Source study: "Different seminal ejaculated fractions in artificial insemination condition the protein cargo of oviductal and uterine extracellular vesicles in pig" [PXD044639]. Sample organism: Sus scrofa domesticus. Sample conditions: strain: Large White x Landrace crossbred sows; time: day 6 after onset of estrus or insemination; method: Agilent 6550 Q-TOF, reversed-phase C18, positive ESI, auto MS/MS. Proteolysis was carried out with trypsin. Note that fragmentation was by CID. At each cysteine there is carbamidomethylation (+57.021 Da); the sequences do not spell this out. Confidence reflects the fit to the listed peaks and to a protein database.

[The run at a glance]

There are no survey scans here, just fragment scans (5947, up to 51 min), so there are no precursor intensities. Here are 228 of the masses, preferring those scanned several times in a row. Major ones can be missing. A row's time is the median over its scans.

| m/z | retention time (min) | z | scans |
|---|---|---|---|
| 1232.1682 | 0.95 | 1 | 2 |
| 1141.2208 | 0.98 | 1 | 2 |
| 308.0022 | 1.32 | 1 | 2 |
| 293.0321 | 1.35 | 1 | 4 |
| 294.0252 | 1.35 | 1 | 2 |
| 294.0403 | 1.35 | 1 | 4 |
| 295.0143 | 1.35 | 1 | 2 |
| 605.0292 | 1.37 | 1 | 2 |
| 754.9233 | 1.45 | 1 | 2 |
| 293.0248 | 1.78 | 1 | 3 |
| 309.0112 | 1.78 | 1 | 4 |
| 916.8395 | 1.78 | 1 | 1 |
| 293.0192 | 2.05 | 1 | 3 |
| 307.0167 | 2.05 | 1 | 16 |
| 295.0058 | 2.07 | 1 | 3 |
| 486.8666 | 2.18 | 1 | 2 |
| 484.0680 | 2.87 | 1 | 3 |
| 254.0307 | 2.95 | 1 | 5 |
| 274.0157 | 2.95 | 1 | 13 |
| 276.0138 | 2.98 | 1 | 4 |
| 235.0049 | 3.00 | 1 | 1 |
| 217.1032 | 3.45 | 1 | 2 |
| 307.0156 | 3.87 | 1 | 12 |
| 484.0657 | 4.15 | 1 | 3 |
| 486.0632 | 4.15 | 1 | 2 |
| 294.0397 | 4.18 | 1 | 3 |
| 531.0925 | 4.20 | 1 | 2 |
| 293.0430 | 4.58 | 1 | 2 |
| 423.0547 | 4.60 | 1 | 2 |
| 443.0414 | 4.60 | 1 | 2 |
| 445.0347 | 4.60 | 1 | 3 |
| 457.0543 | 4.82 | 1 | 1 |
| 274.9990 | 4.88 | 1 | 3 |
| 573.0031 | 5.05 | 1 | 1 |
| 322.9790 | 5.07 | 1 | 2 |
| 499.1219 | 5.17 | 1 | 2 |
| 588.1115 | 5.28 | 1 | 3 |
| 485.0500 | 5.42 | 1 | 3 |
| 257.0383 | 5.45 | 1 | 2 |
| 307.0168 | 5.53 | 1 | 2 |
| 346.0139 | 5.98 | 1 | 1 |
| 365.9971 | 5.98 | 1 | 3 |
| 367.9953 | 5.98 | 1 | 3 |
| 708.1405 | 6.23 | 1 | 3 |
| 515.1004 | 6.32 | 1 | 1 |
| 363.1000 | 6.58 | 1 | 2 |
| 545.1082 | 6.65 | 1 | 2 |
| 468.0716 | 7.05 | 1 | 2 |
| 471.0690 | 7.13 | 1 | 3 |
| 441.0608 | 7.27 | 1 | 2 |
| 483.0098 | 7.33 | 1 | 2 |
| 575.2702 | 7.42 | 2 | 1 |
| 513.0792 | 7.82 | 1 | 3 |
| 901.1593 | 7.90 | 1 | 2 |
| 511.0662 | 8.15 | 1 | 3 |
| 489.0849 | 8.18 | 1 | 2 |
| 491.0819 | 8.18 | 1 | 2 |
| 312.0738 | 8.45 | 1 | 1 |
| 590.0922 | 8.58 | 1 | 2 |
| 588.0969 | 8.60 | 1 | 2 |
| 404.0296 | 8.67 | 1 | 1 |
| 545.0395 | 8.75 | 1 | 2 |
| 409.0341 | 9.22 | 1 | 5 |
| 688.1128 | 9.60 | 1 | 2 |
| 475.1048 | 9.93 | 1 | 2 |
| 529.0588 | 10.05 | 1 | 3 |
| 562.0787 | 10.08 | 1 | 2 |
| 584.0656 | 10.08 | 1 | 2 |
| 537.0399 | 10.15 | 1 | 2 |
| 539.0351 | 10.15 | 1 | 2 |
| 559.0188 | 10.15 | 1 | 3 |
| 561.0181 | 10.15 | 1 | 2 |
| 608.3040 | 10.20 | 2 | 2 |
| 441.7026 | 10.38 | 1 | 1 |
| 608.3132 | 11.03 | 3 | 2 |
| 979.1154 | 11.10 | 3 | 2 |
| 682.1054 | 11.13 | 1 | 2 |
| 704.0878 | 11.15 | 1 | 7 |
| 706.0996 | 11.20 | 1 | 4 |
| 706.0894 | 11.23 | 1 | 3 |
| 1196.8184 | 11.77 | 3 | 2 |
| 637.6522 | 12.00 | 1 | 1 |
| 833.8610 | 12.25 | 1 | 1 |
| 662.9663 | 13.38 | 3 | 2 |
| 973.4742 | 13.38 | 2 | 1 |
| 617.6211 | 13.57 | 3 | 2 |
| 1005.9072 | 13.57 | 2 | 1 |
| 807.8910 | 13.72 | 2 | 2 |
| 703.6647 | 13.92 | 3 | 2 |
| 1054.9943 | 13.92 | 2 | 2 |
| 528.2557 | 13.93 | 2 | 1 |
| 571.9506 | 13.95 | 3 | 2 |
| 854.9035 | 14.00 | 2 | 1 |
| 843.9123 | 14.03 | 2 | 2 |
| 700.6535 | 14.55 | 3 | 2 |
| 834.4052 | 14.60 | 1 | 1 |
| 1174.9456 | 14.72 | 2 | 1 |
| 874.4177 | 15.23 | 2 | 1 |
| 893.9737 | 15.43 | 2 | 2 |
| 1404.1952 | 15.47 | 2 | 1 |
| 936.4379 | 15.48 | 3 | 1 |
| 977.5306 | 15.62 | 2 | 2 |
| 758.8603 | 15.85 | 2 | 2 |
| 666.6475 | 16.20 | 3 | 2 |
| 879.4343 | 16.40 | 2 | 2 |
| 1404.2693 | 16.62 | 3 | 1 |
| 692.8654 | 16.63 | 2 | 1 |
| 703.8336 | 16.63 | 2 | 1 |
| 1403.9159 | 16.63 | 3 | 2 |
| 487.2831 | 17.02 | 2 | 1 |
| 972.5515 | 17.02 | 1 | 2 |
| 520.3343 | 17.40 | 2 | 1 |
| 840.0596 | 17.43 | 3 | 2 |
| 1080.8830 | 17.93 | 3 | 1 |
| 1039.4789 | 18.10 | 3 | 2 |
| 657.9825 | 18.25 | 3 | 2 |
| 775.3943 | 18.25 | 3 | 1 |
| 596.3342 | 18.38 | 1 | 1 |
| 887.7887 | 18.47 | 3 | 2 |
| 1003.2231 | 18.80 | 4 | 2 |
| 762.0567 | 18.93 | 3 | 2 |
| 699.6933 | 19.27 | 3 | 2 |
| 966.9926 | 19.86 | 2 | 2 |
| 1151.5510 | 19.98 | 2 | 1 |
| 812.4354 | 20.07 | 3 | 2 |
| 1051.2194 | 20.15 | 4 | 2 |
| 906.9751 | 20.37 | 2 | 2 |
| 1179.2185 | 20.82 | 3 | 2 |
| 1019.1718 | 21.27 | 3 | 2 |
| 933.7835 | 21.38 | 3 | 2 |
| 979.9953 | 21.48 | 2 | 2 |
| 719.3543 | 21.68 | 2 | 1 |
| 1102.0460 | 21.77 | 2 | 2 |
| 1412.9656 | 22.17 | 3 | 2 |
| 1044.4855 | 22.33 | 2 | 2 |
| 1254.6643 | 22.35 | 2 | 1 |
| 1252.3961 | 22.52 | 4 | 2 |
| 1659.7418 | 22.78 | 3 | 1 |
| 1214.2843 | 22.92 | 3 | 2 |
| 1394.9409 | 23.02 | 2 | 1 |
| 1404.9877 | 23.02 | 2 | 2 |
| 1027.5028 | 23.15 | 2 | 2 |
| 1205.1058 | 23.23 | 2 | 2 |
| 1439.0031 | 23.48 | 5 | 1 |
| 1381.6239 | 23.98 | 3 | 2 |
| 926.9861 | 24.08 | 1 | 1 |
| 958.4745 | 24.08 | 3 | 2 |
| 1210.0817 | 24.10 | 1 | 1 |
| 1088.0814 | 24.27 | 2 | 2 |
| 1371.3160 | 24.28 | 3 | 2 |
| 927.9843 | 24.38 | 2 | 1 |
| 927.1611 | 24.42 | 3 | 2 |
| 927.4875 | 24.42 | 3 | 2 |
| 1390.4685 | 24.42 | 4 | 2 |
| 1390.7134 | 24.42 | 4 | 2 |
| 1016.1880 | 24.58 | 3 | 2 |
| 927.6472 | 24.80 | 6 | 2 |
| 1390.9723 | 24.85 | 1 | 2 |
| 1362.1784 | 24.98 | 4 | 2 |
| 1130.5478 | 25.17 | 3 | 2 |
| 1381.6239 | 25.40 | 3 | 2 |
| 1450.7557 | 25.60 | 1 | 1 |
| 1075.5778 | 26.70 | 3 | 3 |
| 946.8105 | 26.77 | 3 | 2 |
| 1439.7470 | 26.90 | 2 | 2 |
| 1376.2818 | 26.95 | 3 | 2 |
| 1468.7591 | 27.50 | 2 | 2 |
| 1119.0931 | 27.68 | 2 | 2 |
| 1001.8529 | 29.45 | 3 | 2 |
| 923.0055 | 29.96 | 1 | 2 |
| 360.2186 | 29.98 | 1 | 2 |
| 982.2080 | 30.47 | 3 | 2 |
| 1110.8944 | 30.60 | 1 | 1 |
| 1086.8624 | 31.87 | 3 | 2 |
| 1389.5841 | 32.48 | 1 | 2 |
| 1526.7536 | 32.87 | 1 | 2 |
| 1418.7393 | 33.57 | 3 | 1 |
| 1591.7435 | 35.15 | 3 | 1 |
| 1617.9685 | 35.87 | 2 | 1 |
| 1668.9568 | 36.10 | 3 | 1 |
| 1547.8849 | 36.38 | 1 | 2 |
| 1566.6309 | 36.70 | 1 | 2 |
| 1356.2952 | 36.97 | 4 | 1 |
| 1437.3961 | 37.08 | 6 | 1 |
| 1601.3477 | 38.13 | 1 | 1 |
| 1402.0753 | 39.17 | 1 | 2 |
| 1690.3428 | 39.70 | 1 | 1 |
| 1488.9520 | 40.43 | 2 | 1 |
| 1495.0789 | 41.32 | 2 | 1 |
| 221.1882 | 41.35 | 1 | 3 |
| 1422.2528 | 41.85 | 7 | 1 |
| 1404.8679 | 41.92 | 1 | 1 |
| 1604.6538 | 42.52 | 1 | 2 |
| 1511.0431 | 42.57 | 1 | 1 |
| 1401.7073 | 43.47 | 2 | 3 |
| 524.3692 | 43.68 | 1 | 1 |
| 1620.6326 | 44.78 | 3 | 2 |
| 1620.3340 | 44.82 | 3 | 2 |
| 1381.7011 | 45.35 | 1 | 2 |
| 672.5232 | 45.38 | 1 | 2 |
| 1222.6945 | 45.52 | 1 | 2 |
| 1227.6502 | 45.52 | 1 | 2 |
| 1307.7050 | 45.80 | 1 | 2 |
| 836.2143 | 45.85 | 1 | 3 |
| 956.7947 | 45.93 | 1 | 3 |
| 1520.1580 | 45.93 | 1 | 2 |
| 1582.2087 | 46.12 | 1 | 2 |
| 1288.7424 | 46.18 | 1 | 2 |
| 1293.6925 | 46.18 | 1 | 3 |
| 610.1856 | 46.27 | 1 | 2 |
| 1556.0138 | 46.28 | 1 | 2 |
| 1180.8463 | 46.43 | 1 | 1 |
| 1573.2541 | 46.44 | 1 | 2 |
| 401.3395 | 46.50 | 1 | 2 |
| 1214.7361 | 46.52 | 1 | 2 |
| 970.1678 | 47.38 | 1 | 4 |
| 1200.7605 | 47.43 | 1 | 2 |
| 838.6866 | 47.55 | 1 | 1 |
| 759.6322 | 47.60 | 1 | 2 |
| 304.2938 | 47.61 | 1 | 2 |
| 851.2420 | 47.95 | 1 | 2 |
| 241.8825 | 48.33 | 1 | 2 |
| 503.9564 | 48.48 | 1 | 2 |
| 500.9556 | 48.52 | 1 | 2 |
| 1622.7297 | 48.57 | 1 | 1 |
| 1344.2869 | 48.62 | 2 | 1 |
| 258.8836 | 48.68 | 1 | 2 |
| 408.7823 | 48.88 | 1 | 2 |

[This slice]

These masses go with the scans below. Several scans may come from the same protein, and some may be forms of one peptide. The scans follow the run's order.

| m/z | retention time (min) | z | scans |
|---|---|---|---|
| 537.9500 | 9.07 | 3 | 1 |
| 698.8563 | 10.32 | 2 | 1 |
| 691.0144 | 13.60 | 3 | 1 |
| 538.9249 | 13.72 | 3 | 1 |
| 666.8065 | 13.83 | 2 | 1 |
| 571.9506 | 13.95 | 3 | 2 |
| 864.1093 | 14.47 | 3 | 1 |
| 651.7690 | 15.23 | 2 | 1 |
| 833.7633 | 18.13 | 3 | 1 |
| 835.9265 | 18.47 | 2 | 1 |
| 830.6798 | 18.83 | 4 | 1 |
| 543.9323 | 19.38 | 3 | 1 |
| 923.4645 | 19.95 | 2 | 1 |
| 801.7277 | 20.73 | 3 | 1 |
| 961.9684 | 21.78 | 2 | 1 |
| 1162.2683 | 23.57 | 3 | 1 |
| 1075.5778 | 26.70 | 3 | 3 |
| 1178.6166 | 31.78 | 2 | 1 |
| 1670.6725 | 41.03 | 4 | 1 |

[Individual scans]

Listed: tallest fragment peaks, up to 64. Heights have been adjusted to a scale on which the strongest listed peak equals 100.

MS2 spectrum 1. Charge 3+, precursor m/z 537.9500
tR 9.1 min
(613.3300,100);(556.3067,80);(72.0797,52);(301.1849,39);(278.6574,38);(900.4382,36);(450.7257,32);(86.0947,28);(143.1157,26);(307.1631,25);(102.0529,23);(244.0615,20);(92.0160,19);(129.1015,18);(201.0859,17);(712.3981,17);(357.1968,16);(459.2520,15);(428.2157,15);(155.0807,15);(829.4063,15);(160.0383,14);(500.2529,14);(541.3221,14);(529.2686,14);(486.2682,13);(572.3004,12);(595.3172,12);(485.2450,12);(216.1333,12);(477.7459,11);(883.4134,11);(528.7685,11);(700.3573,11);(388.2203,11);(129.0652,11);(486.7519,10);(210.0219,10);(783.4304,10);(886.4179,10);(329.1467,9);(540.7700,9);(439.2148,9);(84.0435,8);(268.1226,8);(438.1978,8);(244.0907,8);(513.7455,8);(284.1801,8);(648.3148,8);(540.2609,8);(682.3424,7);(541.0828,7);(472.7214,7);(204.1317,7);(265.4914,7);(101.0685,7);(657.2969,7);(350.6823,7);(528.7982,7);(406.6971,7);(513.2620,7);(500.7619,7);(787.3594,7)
Interpreted peaks: 613.33 -> y7 | 556.31 -> y6 | 72.08 -> imm(V) | 301.18 -> y3 | 278.66 -> y6^2 | 900.44 -> b9 | 450.73 -> b9^2 | 86.09 -> imm(L/I) | 307.16 -> y7^2 | 129.10 -> y1-H2O | 201.09 -> internal AE | 712.40 -> y8 | 459.25 -> y5 | 155.08 -> internal GP | 829.41 -> b8 | 500.25 -> b10^2 | 529.27 -> b11^2 M+1 | 572.30 -> b5 | 595.32 -> y7-H2O | 216.13 -> b2 | 883.41 -> b9-NH3 | 528.77 -> b11^2 | 700.36 -> b7 | 388.22 -> y4 | 129.07 -> internal GA | 783.43 -> y9 | 329.15 -> internal GAEA | 84.04 -> imm(E-H2O) | 244.09 -> internal NE | 682.34 -> b7-H2O | 204.13 -> y2 | 350.68 -> b7^2 | 406.70 -> b8-NH3^2
Peptide: SKNELGAEAVGPASPGK, confident
Source protein: Oviduct-specific glycoprotein (OVGP1, Q28990)

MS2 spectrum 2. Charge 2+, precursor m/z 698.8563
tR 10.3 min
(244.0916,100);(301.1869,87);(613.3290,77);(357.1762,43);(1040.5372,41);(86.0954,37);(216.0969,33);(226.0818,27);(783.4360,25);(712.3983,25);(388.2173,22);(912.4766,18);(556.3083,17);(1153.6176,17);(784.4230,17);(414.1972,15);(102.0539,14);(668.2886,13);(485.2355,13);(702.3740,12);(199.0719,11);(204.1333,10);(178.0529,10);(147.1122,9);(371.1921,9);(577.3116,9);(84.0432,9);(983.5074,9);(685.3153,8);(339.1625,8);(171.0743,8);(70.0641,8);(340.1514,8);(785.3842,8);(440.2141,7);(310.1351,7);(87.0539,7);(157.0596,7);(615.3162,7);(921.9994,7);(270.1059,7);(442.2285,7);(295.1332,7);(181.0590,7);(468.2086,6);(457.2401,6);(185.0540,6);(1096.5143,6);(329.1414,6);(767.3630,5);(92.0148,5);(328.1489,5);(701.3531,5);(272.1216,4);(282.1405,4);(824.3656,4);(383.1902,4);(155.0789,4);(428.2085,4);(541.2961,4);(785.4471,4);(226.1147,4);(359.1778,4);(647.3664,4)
Compared with scan 1, this peptide measures about 215.13 Da lighter. Shared peaks include scan 1's y2, y3, y4, y6, y7, y8 and y9. Moved by the same mass: that scan's b5 to 357.18 (b3 here), b7 to 485.24 (b5 here), b9 to 685.32 (b7 here).
Interpreted peaks: 244.09 -> b2 | 301.19 -> y3 | 613.33 -> y7 | 357.18 -> b3 | 1040.54 -> y12 | 86.10 -> imm(L/I) | 216.10 -> a2 | 226.08 -> b2-H2O | 783.44 -> y9 | 712.40 -> y8 | 388.22 -> y4 | 912.48 -> y10 | 556.31 -> y6 | 1153.62 -> y13 | 414.20 -> b4 | 102.05 -> imm(E) | 668.29 -> b7-NH3 | 485.24 -> b5 | 204.13 -> y2 | 147.11 -> y1 | 371.19 -> y4-NH3 | 577.31 -> y13^2 | 84.04 -> imm(E-H2O) | 983.51 -> y11 | 685.32 -> b7 | 339.16 -> b3-H2O | 70.06 -> imm(P) | 340.15 -> b3-NH3 | 87.05 -> a1 | 442.23 -> y5-NH3 | 468.21 -> b5-NH3 | 457.24 -> a5 | 1096.51 -> b12 | 767.36 -> b8-NH3 | 272.12 -> internal AEA | 824.37 -> b9-NH3
Peptide: NELGAEAVGPASPGK, confident
Source protein: Oviduct-specific glycoprotein (OVGP1, Q28990)

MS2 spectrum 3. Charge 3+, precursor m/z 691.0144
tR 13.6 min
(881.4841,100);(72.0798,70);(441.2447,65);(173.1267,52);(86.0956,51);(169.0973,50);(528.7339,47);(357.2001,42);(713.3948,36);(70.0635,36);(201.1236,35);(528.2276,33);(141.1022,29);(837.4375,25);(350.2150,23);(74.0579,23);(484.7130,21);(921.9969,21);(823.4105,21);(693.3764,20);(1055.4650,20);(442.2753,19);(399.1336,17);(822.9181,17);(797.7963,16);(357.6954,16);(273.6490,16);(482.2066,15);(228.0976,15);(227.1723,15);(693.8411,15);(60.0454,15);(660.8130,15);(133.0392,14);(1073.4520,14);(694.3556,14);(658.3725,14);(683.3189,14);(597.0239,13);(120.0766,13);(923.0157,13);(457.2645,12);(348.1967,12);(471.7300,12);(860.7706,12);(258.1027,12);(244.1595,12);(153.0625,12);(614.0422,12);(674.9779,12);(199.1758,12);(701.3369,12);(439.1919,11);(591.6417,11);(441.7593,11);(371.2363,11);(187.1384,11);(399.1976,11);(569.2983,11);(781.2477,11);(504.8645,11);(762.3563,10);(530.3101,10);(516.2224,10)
Interpreted peaks: 881.48 -> y9 | 72.08 -> imm(V) | 441.24 -> y9^2 | 86.10 -> imm(L/I) | 357.20 -> y7^2 | 713.39 -> y7 | 70.06 -> imm(P) | 442.28 -> y4 | 227.17 -> b2 | 60.05 -> imm(S) | 1073.45 -> b10-H2O | 348.20 -> y7-H2O^2 | 371.24 -> y3
Peptide: LLEDDSETTSVPAPSSAPVR, fairly confident
Source protein: BAR/IMD domain-containing adapter protein 2-like 1 (BAIAP2L1, A0A8D1JGT7)

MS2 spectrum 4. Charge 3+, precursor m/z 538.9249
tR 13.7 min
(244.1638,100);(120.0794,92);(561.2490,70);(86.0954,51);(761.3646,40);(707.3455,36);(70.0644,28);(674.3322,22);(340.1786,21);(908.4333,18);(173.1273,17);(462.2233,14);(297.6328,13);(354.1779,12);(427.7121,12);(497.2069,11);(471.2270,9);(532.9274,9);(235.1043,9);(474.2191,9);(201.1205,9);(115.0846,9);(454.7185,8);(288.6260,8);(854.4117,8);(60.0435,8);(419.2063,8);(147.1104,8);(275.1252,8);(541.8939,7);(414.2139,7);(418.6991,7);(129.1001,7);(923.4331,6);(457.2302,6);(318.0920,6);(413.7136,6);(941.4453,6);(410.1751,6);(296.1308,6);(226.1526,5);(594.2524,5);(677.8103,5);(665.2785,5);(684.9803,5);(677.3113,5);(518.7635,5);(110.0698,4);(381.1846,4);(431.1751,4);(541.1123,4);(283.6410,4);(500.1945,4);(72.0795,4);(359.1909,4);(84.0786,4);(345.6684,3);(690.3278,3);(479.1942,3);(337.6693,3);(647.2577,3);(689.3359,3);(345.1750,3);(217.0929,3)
Interpreted peaks: 244.16 -> y2 | 120.08 -> imm(F) | 561.25 -> y5 | 86.10 -> imm(L/I) | 761.36 -> y7 | 707.35 -> b7 | 70.06 -> imm(P) | 674.33 -> y6 | 908.43 -> y8 | 173.13 -> internal SL-CO | 462.22 -> b9-H2O^2 | 297.63 -> b6^2 | 354.18 -> b7^2 | 427.71 -> b8^2 | 497.21 -> b5 | 471.23 -> b9^2 | 532.93 -> prec-H2O^3 | 235.10 -> internal FS | 474.22 -> y4 | 201.12 -> internal SL | 454.72 -> y8^2 | 288.63 -> b6-H2O^2 | 854.41 -> b8 | 60.04 -> imm(S) | 147.11 -> y1 | 418.70 -> b8-H2O^2 | 129.10 -> y1-H2O | 923.43 -> b9-H2O | 318.09 -> internal SDD | 941.45 -> b9 | 410.18 -> b4 | 296.13 -> b3 | 226.15 -> y2-H2O | 594.25 -> b6 | 677.81 -> b13-H2O^2 M+1 | 677.31 -> b13-H2O^2 | 518.76 -> b10-H2O^2 | 110.07 -> imm(H) | 381.18 -> y7^2 | 431.18 -> internal LSDD | 359.19 -> y3 | 345.67 -> b7-NH3^2 | 690.33 -> b7-NH3 | 479.19 -> b5-H2O | 337.67 -> y6^2 | 689.34 -> b7-H2O | 345.18 -> b7-H2O^2
Peptide: TGHNSPLFSLSDDPK, confident
Source protein: Oviduct-specific glycoprotein (OVGP1, Q28990)

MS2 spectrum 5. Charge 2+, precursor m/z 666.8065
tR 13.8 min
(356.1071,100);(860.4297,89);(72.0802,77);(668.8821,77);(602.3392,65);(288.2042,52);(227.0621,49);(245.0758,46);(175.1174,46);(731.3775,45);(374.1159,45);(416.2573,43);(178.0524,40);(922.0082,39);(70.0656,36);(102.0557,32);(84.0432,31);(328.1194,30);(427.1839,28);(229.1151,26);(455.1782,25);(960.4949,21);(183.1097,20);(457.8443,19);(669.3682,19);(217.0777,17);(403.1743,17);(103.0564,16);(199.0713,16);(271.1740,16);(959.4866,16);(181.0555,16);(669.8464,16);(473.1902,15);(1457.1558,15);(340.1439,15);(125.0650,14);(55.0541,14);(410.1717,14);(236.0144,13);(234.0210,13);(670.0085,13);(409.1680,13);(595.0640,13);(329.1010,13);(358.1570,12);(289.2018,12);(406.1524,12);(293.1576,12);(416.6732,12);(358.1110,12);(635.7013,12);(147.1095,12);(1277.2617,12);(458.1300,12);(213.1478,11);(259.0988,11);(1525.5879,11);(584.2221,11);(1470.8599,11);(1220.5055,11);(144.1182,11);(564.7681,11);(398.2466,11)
Interpreted peaks: 356.11 -> b3-H2O | 860.43 -> y6 | 72.08 -> imm(V) | 602.34 -> y4 | 288.20 -> y2 | 227.06 -> b2-H2O | 245.08 -> b2 | 175.12 -> y1 | 731.38 -> y5 | 374.12 -> b3 | 416.26 -> y3 | 102.06 -> a1 | 84.04 -> imm(E-H2O) | 229.12 -> internal EV | 455.18 -> b4-H2O | 217.08 -> a2 | 271.17 -> y2-NH3 | 959.49 -> y7 | 473.19 -> b4 | 358.16 -> internal EVE | 584.22 -> b5-H2O | 398.25 -> y3-H2O
Peptide: EDEVEEWQLR, confident
Source protein: Ezrin (EZR, A0A4X1VVJ4)

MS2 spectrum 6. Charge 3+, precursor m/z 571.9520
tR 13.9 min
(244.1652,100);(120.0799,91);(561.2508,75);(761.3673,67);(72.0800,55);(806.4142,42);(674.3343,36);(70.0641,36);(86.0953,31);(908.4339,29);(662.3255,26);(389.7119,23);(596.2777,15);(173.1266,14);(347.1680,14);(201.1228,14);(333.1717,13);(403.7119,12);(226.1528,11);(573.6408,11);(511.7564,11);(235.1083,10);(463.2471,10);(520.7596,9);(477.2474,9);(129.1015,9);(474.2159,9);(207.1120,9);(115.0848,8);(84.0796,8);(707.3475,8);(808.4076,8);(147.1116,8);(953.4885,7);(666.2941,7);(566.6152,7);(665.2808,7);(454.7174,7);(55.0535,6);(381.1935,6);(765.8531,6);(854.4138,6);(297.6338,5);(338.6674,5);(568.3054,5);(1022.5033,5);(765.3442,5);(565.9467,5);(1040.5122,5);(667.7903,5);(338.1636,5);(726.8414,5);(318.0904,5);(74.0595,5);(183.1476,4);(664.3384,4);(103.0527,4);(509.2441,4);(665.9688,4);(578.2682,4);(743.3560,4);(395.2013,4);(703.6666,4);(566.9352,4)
Against scan 4, the neutral mass is about 99.08 Da heavier. Recurring here: scan 4's y1, y2, y4, y5, y6, y7, y8 and y8^2. Moved by the same mass, divided by the ion's charge: scan 4's b3 to 395.20 (b4 here), b4 to 509.24 (b5 here), b5 to 596.28 (b6 here), b6^2 to 347.17 (b7^2 here), b7 to 806.41 (b8 here).
Interpreted peaks: 244.17 -> y2 | 120.08 -> imm(F) | 561.25 -> y5 | 761.37 -> y7 | 72.08 -> imm(V) | 806.41 -> b8 | 674.33 -> y6 | 70.06 -> imm(P) | 86.10 -> imm(L/I) | 908.43 -> y8 | 596.28 -> b6 | 173.13 -> a2 | 347.17 -> b7^2 | 201.12 -> b2 | 403.71 -> b8^2 | 226.15 -> y2-H2O | 511.76 -> b10-H2O^2 | 235.11 -> internal FS | 520.76 -> b10^2 | 477.25 -> b9^2 | 129.10 -> y1-H2O | 474.22 -> y4 | 207.11 -> internal FS-CO | 84.08 -> imm(K-NH3) | 147.11 -> y1 | 953.49 -> b9 | 454.72 -> y8^2 | 1022.50 -> b10-H2O | 565.95 -> prec-H2O^3 | 1040.51 -> b10 | 338.16 -> b7-H2O^2 | 726.84 -> b14-H2O^2 | 318.09 -> internal SDD | 74.06 -> y1^2 | 509.24 -> b5 | 578.27 -> b6-H2O | 743.36 -> y7-H2O | 395.20 -> b4
Peptide: VTGHNSPLFSLSDDPK, confident
Source protein: Oviduct-specific glycoprotein (OVGP1, Q28990)

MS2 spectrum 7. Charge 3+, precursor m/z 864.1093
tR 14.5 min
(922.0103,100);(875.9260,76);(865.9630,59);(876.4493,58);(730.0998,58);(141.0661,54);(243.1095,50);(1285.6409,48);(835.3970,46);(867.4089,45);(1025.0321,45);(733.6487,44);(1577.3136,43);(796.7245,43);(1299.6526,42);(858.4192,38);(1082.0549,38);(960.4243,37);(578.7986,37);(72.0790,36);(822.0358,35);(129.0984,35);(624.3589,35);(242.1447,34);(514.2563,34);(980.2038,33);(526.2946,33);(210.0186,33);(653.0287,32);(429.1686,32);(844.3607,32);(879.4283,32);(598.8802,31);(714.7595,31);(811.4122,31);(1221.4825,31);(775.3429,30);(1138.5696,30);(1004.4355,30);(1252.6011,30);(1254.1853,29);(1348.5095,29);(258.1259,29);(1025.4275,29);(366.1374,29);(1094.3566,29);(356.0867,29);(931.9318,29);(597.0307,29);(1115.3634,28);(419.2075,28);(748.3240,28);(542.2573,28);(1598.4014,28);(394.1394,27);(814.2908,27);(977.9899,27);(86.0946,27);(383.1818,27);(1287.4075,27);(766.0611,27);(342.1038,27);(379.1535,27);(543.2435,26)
Interpreted peaks: 875.93 -> y19^2 | 1025.03 -> y22^2 | 858.42 -> prec-NH3^3 | 72.08 -> imm(V) | 429.17 -> b5 | 879.43 -> b10-H2O | 542.26 -> b6 | 86.09 -> imm(L/I)
Peptide: GEGGQIGLQGPGLSVSGPQGHLESGSGK, tentative
Source protein: AHNAK nucleoprotein (AHNAK, A0ABB5UP96), if the peptide is right

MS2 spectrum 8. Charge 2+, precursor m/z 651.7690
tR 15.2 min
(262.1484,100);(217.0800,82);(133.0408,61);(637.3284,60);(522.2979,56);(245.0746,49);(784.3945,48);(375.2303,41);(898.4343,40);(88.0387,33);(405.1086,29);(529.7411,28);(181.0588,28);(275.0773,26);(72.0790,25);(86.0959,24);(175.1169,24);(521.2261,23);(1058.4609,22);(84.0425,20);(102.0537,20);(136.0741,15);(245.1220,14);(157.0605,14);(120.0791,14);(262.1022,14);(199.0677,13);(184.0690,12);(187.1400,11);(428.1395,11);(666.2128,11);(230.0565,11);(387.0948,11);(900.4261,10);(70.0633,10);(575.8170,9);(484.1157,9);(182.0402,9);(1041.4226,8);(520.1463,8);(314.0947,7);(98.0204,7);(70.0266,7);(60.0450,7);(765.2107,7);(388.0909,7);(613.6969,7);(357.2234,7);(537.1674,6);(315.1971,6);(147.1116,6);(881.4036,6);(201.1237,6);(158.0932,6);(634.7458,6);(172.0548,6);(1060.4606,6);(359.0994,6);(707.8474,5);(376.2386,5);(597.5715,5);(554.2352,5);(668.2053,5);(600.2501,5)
Interpreted peaks: 262.15 -> y2 | 217.08 -> a2 | 133.04 -> imm(C(cam)) | 637.33 -> y5 | 522.30 -> y4 | 245.07 -> b2 | 784.39 -> y6 | 375.23 -> y3 | 898.43 -> y7 | 88.04 -> a1 | 405.11 -> b3 | 529.74 -> y8^2 | 275.08 -> internal CN | 86.10 -> imm(L/I) | 175.12 -> y1 | 521.23 -> y8-NH3^2 | 1058.46 -> y8 | 84.04 -> imm(E-H2O) | 102.05 -> imm(E) | 245.12 -> y2-NH3 | 120.08 -> imm(F) | 666.21 -> b5 | 387.09 -> b3-H2O | 1041.42 -> y8-NH3 | 60.05 -> imm(S) | 357.22 -> y3-H2O | 537.17 -> internal CNFD | 881.40 -> y7-NH3 | 201.12 -> internal IS | 158.09 -> y1-NH3
Peptide: DECNFDFISR, confident
Source protein: CD59 glycoprotein (CD59, O62680)

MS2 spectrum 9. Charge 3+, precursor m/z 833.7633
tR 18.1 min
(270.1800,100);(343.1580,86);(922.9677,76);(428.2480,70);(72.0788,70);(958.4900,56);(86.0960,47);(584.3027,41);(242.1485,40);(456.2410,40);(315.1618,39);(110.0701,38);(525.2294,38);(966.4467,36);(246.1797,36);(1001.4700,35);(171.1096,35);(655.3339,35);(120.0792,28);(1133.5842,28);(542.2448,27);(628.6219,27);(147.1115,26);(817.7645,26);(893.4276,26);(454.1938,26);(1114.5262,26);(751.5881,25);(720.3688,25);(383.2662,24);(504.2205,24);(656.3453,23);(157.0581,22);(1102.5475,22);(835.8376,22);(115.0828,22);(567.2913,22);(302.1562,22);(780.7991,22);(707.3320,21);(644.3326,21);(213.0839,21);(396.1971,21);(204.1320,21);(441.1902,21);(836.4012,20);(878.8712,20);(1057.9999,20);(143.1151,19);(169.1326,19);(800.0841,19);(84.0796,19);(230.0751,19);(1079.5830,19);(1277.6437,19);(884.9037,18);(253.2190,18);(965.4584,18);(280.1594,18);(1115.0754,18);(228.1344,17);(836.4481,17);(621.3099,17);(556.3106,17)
Interpreted peaks: 343.16 -> b4 | 922.97 -> y18^2 | 428.25 -> a5 | 72.08 -> imm(V) | 958.49 -> y19^2 | 86.10 -> imm(L/I) | 584.30 -> b6 | 456.24 -> b5 | 315.16 -> a4 | 110.07 -> imm(H) | 246.18 -> y2 | 171.11 -> b2 | 655.33 -> b7 | 1133.58 -> y11 | 147.11 -> y1 | 115.08 -> y2-NH3^2 | 567.29 -> y11^2 | 143.12 -> a2 | 84.08 -> imm(K-NH3) | 230.08 -> internal GGD | 1277.64 -> b13-H2O | 228.13 -> b3
Peptide: LGGDIQAPDLDISAPGVHVEGPDVK, fairly confident
Source protein: AHNAK nucleoprotein (AHNAK, A0ABB5UP96)

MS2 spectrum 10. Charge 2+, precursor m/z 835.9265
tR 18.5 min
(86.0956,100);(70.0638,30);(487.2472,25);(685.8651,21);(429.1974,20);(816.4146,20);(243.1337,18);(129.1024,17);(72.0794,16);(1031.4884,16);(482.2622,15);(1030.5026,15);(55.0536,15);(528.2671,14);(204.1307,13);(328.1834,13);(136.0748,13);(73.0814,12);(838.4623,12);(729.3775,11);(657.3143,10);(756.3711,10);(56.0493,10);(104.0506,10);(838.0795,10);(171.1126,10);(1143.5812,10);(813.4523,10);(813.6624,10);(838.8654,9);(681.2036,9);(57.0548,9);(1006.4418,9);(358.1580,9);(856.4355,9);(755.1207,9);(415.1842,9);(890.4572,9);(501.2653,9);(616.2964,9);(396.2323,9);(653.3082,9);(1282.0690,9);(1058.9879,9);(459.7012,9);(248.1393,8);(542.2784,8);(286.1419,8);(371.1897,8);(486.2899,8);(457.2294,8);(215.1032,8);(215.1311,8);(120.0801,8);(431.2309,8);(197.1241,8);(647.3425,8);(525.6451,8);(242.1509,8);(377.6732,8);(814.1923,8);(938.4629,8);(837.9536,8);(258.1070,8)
Interpreted peaks: 86.10 -> imm(L/I) | 70.06 -> imm(P) | 487.25 -> y5 | 429.20 -> internal DIEA | 816.41 -> y8 | 129.10 -> y1-H2O | 72.08 -> imm(V) | 1030.50 -> y10 | 528.27 -> b5 | 204.13 -> y2 | 328.18 -> b3 | 729.38 -> y7 | 756.37 -> b7 | 1143.58 -> y11 | 358.16 -> internal DIE | 616.30 -> y6 | 457.23 -> b4 | 215.10 -> b2
Peptide: VDIEALDVSLEGPEGK, confident
Source protein: AHNAK nucleoprotein (AHNAK, A0ABB5UP96)

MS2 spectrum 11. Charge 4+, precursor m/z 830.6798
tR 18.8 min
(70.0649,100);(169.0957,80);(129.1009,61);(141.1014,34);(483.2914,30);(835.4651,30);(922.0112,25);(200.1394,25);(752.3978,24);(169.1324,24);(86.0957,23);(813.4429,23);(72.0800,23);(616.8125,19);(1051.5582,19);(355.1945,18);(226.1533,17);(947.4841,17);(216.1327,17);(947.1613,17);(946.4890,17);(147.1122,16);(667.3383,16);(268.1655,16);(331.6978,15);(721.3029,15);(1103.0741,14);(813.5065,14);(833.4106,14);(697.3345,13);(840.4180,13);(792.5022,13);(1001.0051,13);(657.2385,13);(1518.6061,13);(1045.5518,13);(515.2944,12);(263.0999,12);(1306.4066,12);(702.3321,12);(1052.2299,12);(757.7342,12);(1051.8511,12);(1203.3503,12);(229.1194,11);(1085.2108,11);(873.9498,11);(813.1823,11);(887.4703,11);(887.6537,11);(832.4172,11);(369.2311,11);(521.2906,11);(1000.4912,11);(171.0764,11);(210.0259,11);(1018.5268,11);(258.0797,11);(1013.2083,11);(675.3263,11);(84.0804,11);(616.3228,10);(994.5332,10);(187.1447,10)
Interpreted peaks: 70.06 -> imm(P) | 169.10 -> b2 | 129.10 -> y1-H2O | 141.10 -> a2 | 483.29 -> b5 | 835.47 -> b9 | 200.14 -> internal AK | 752.40 -> y14^2 | 86.10 -> imm(L/I) | 72.08 -> imm(V) | 355.19 -> b4 | 226.15 -> internal KP | 216.13 -> internal SK | 946.49 -> y28^3 | 147.11 -> y1 | 268.17 -> b3 | 331.70 -> y6^2 | 515.29 -> b11^2 | 757.73 -> b23^3 | 887.47 -> y8-H2O | 84.08 -> imm(K-NH3) | 616.32 -> b13^2 | 994.53 -> y19^2
Peptide: APVSKPGPTPPSDTN[+0.9840]GIAKPPFLSGENPFATVK, leaning
Source protein: BAR/IMD domain-containing adapter protein 2-like 1 (BAIAP2L1, A0A8D1JGT7), if the peptide is right

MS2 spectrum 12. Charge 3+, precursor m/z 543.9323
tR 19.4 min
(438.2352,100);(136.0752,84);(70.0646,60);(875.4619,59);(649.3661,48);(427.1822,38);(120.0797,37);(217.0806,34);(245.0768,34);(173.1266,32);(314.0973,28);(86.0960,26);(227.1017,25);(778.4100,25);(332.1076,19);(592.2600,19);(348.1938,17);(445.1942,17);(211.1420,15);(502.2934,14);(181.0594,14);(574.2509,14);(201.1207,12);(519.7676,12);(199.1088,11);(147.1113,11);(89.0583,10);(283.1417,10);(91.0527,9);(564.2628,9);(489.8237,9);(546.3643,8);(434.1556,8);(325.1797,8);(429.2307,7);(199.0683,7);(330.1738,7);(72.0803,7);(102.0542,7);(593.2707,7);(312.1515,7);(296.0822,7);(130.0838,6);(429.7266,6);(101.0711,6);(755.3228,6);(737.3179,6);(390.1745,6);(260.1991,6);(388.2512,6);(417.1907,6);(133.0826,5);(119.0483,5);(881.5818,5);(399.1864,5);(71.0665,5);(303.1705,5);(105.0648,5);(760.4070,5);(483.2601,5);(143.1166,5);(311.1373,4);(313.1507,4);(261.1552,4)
Interpreted peaks: 438.24 -> y7^2 | 136.08 -> imm(Y) | 70.06 -> imm(P) | 875.46 -> y7 | 649.37 -> y5 | 427.18 -> b4-H2O | 120.08 -> imm(F) | 217.08 -> a2 | 245.08 -> b2 | 314.10 -> b3-H2O | 86.10 -> imm(L/I) | 227.10 -> internal PE | 778.41 -> y6 | 332.11 -> b3 | 592.26 -> b5 | 348.19 -> internal SIF | 445.19 -> b4 | 502.29 -> y4 | 574.25 -> b5-H2O | 519.77 -> y8^2 | 199.11 -> internal PE-CO | 147.11 -> y1 | 283.14 -> internal FY-CO | 564.26 -> a5 | 429.23 -> y7-H2O^2 | 102.05 -> imm(E) | 130.08 -> y1-NH3 | 429.73 -> y7-NH3^2 | 101.07 -> imm(Q) | 755.32 -> b6 | 737.32 -> b6-H2O | 390.17 -> internal FNQ | 260.20 -> y2 | 388.25 -> y3 | 71.07 -> imm(P) M+1 | 760.41 -> y6-H2O | 311.14 -> internal FY
Peptide: DESIFYPEFNQLK, confident
Source protein: Oviduct-specific glycoprotein (OVGP1, Q28990)

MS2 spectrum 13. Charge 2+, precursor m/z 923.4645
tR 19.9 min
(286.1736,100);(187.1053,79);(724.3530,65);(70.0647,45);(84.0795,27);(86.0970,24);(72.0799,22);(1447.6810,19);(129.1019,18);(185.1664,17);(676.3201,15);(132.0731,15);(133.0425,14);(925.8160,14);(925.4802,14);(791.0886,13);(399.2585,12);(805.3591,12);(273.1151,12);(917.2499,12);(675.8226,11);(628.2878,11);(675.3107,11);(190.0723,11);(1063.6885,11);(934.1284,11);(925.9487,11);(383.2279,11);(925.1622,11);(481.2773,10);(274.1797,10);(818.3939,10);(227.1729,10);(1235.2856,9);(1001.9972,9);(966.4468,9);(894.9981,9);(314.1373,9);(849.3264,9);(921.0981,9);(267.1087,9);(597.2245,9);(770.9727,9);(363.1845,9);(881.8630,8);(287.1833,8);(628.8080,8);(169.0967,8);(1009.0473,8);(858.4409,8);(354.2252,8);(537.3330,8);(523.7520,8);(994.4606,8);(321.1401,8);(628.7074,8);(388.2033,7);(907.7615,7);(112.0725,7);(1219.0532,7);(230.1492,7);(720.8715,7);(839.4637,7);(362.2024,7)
Interpreted peaks: 286.17 -> b3 | 187.11 -> b2 | 724.35 -> y12^2 | 70.06 -> imm(P) | 86.10 -> imm(L/I) | 72.08 -> imm(V) | 1447.68 -> y12 | 676.32 -> y11^2 M+1 | 133.04 -> imm(C(cam)) | 399.26 -> b4 | 675.82 -> y11^2 | 169.10 -> b2-H2O
Peptide: SVVIPPPDYLECLSTR, tentative
Source protein: BAR/IMD domain-containing adapter protein 2-like 1 (BAIAP2L1, A0A8D1JGT7), if the peptide is right

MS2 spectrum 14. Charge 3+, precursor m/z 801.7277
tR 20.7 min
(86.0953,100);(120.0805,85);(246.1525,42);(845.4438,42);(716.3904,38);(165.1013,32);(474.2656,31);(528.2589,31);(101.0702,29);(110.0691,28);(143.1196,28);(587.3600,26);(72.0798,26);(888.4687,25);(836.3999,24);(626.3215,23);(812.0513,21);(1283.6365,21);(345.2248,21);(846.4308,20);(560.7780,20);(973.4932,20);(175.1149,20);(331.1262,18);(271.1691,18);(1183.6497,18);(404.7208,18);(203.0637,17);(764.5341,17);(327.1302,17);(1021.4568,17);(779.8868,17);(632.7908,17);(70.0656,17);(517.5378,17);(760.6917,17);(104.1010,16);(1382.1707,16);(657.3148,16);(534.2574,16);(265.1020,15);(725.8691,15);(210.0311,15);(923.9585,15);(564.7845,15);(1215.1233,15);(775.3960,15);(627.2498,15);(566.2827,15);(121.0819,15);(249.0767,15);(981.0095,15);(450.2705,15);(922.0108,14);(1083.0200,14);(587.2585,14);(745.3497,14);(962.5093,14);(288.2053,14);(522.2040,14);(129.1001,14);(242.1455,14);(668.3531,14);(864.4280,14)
Interpreted peaks: 86.10 -> imm(L/I) | 120.08 -> imm(F) | 246.15 -> y2 | 845.44 -> y7 | 716.39 -> y6 | 474.27 -> y4 | 528.26 -> b9^2 | 101.07 -> imm(Q) | 110.07 -> imm(H) | 587.36 -> y5 | 72.08 -> imm(V) | 1283.64 -> b11 | 345.22 -> y3 | 560.78 -> y9^2 | 973.49 -> y8 | 331.13 -> internal DQS | 203.06 -> internal SD | 1021.46 -> b17-NH3^2 | 779.89 -> b13^2 | 121.08 -> imm(F) M+1
Peptide: FVHLLDQSDLDFQEELEVAR, fairly confident
Source protein: IQ motif containing GTPase activating protein 2 (IQGAP2, A0A8D2A983)

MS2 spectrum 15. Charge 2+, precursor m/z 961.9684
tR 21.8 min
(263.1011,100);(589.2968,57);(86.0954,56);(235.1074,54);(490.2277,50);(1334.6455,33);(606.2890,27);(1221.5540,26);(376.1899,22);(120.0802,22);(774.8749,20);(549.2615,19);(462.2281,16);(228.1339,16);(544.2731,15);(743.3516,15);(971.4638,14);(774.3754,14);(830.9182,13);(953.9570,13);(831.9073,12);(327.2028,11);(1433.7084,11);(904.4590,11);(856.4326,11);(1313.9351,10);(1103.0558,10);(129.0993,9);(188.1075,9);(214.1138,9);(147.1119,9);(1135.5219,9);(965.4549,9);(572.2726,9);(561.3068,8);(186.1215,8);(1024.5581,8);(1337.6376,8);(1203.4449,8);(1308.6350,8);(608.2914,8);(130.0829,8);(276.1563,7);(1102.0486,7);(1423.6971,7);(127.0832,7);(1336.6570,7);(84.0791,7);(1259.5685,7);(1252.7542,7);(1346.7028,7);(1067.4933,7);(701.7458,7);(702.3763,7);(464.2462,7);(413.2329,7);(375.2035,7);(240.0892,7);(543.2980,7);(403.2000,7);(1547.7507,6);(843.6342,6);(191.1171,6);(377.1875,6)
Interpreted peaks: 263.10 -> b2 | 589.30 -> b5 | 86.10 -> imm(L/I) | 235.11 -> a2 | 490.23 -> b4 | 1334.65 -> y11 | 606.29 -> y5 | 1221.55 -> y10 | 376.19 -> b3 | 120.08 -> imm(F) | 774.87 -> y13^2 M+1 | 549.26 -> y4 | 462.23 -> y3 | 228.13 -> internal IN | 743.35 -> y6 | 971.46 -> y8 | 774.38 -> y13^2 | 830.92 -> y14^2 | 327.20 -> internal INV | 1433.71 -> y12 | 904.46 -> y15^2 | 856.43 -> y7 | 147.11 -> y1 | 572.27 -> b5-NH3 | 561.31 -> a5 | 276.16 -> y2 | 1067.49 -> b9 | 702.38 -> b6 | 375.20 -> internal FIN | 1547.75 -> y13
Peptide: DFINVLSYDLHGSWEK, confident
Source protein: Oviduct-specific glycoprotein (OVGP1, Q28990)

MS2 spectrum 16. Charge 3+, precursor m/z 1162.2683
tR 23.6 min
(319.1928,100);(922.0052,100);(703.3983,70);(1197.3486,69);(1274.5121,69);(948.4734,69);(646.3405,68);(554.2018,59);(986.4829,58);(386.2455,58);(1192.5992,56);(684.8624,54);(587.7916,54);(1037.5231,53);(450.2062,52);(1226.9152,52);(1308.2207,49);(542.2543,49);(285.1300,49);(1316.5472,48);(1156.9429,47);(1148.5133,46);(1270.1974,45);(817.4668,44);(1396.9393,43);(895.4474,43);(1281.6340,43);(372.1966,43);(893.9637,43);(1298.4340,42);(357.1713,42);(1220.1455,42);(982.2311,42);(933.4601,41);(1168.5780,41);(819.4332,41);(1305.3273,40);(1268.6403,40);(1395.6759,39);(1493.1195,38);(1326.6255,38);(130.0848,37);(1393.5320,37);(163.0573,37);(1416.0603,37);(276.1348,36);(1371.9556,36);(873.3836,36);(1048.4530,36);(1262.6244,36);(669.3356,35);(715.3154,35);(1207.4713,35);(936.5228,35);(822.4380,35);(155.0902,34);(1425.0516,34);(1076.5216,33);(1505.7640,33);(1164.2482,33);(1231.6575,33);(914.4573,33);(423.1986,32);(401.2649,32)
Interpreted peaks: 319.19 -> y3 | 948.47 -> y9 | 646.34 -> b13-H2O^2 | 893.96 -> y18^2 | 933.46 -> b18-NH3^2 | 130.08 -> y1-NH3 | 1231.66 -> y12
Peptide: STSTVPSHQATVLLFEPSNGSLLAVMDGNVITAK, tentative
Source protein: Ketimine reductase mu-crystallin (CRYM, F1RPC8), if the peptide is right

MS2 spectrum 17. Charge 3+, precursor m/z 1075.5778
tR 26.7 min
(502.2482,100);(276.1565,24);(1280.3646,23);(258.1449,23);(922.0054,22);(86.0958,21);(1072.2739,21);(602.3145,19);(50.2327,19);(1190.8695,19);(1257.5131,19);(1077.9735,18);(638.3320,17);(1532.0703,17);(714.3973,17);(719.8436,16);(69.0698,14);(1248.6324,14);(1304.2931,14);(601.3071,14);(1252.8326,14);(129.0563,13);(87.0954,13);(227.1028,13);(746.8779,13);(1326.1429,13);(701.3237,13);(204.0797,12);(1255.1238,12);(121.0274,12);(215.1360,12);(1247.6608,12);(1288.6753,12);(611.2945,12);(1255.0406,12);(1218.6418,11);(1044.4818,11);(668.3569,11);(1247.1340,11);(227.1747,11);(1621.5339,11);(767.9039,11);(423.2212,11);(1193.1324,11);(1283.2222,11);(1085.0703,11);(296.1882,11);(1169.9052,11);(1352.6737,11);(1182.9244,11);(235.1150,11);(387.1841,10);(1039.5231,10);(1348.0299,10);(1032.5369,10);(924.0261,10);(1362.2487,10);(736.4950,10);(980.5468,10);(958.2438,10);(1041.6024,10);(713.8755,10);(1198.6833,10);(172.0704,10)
Interpreted peaks: 502.25 -> y4 | 276.16 -> y2 | 258.14 -> y2-H2O | 86.10 -> imm(L/I) | 714.40 -> y6 | 601.31 -> y5 | 215.14 -> b2 | 1247.66 -> b24-NH3^2 | 611.29 -> b12-H2O^2 | 1247.13 -> b24-H2O^2 | 767.90 -> b15-H2O^2 | 1352.67 -> b13 | 387.18 -> y3-H2O | 1362.25 -> b26^2 | 1041.60 -> y9
Peptide: TIFPHTAGANQTLLSFAQGDIITLLVPEEK, tentative
Source protein: BAR/IMD domain-containing adapter protein 2-like 1 (BAIAP2L1, A0A8D1JGT7), if the peptide is right

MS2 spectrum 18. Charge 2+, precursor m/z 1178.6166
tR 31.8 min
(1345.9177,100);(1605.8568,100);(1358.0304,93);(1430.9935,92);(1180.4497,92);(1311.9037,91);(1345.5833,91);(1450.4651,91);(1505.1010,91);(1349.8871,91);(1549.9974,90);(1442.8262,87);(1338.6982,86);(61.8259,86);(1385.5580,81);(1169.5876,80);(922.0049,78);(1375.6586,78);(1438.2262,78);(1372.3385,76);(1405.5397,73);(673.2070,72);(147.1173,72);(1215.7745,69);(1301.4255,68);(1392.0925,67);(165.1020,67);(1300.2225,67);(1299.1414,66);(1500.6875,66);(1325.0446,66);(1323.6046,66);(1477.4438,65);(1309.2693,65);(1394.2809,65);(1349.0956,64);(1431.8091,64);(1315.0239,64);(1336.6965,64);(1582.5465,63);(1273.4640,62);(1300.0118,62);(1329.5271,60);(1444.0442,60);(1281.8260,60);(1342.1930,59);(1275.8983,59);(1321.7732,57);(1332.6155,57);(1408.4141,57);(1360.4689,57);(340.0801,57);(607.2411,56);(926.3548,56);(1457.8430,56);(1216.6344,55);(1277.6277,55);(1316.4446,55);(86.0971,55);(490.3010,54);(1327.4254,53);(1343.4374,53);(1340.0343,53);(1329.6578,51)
Interpreted peaks: 1169.59 -> prec-H2O^2 | 1431.81 -> y12 | 86.10 -> imm(L/I)
Peptide: GTFCGTGPFPLVYMLNDLLLK, tentative
Source protein: Oviduct-specific glycoprotein (OVGP1, Q28990), if the peptide is right

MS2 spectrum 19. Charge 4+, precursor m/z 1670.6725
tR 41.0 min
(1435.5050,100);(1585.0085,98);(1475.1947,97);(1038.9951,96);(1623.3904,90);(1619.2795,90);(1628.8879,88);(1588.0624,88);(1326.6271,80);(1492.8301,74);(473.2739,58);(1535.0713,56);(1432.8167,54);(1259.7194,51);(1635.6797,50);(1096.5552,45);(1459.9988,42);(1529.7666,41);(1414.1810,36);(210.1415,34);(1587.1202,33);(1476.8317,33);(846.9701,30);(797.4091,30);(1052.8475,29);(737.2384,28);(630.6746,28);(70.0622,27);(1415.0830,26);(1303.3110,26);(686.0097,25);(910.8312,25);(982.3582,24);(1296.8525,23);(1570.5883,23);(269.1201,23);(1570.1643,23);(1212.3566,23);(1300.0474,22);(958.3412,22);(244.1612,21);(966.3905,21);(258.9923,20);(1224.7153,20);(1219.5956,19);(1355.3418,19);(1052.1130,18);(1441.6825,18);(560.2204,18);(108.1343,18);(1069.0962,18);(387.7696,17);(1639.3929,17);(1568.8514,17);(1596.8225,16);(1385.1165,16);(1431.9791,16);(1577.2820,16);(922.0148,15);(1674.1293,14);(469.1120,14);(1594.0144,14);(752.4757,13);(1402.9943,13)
Interpreted peaks: no assignments
Peptide: unknown

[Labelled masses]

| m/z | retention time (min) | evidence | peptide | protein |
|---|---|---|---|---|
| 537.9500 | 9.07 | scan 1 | SKNELGAEAVGPASPGK | OVGP1 |
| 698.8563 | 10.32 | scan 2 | NELGAEAVGPASPGK | OVGP1 |
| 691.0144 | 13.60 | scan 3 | LLEDDSETTSVPAPSSAPVR | BAIAP2L1 |
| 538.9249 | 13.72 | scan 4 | TGHNSPLFSLSDDPK | OVGP1 |
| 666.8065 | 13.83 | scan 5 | EDEVEEWQLR | EZR |
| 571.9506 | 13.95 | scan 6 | VTGHNSPLFSLSDDPK | OVGP1 |
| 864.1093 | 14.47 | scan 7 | GEGGQIGLQGPGLSVSGPQGHLESGSGK (uncertain) | AHNAK, if the peptide is right |
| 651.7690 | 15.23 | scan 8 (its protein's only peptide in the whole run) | DECNFDFISR | CD59 (rests on one peptide) |
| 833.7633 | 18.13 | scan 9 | LGGDIQAPDLDISAPGVHVEGPDVK | AHNAK |
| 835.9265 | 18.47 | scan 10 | VDIEALDVSLEGPEGK | AHNAK |
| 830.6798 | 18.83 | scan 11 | APVSKPGPTPPSDTN[+0.9840]GIAKPPFLSGENPFATVK (uncertain) | BAIAP2L1, if the peptide is right |
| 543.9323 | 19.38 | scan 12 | DESIFYPEFNQLK | OVGP1 |
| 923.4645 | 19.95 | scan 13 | SVVIPPPDYLECLSTR (only a guess) | BAIAP2L1, if the peptide is right |
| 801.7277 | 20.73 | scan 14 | FVHLLDQSDLDFQEELEVAR | IQGAP2 |
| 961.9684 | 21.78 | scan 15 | DFINVLSYDLHGSWEK | OVGP1 |
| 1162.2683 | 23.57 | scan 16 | STSTVPSHQATVLLFEPSNGSLLAVMDGNVITAK (uncertain) | CRYM, if the peptide is right |
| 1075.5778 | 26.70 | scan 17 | TIFPHTAGANQTLLSFAQGDIITLLVPEEK (uncertain) | BAIAP2L1, if the peptide is right |
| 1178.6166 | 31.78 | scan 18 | GTFCGTGPFPLVYMLNDLLLK (uncertain) | OVGP1, if the peptide is right |
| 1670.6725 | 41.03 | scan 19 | not assigned | - |

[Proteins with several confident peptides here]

- Scans 1, 2, 4, 6, 12 and 15: 6 peptides of Oviduct-specific glycoprotein (OVGP1, Q28990). These scans cover residues 73-85, 206-237 and 273-289 of its 527 residues. Scan 18 may belong here too.
- Scans 9 and 10: 2 peptides of AHNAK nucleoprotein (AHNAK, A0ABB5UP96). These scans cover residues 1161-1176 and 5353-5377 of its 6127 residues. Scan 7 may belong here too.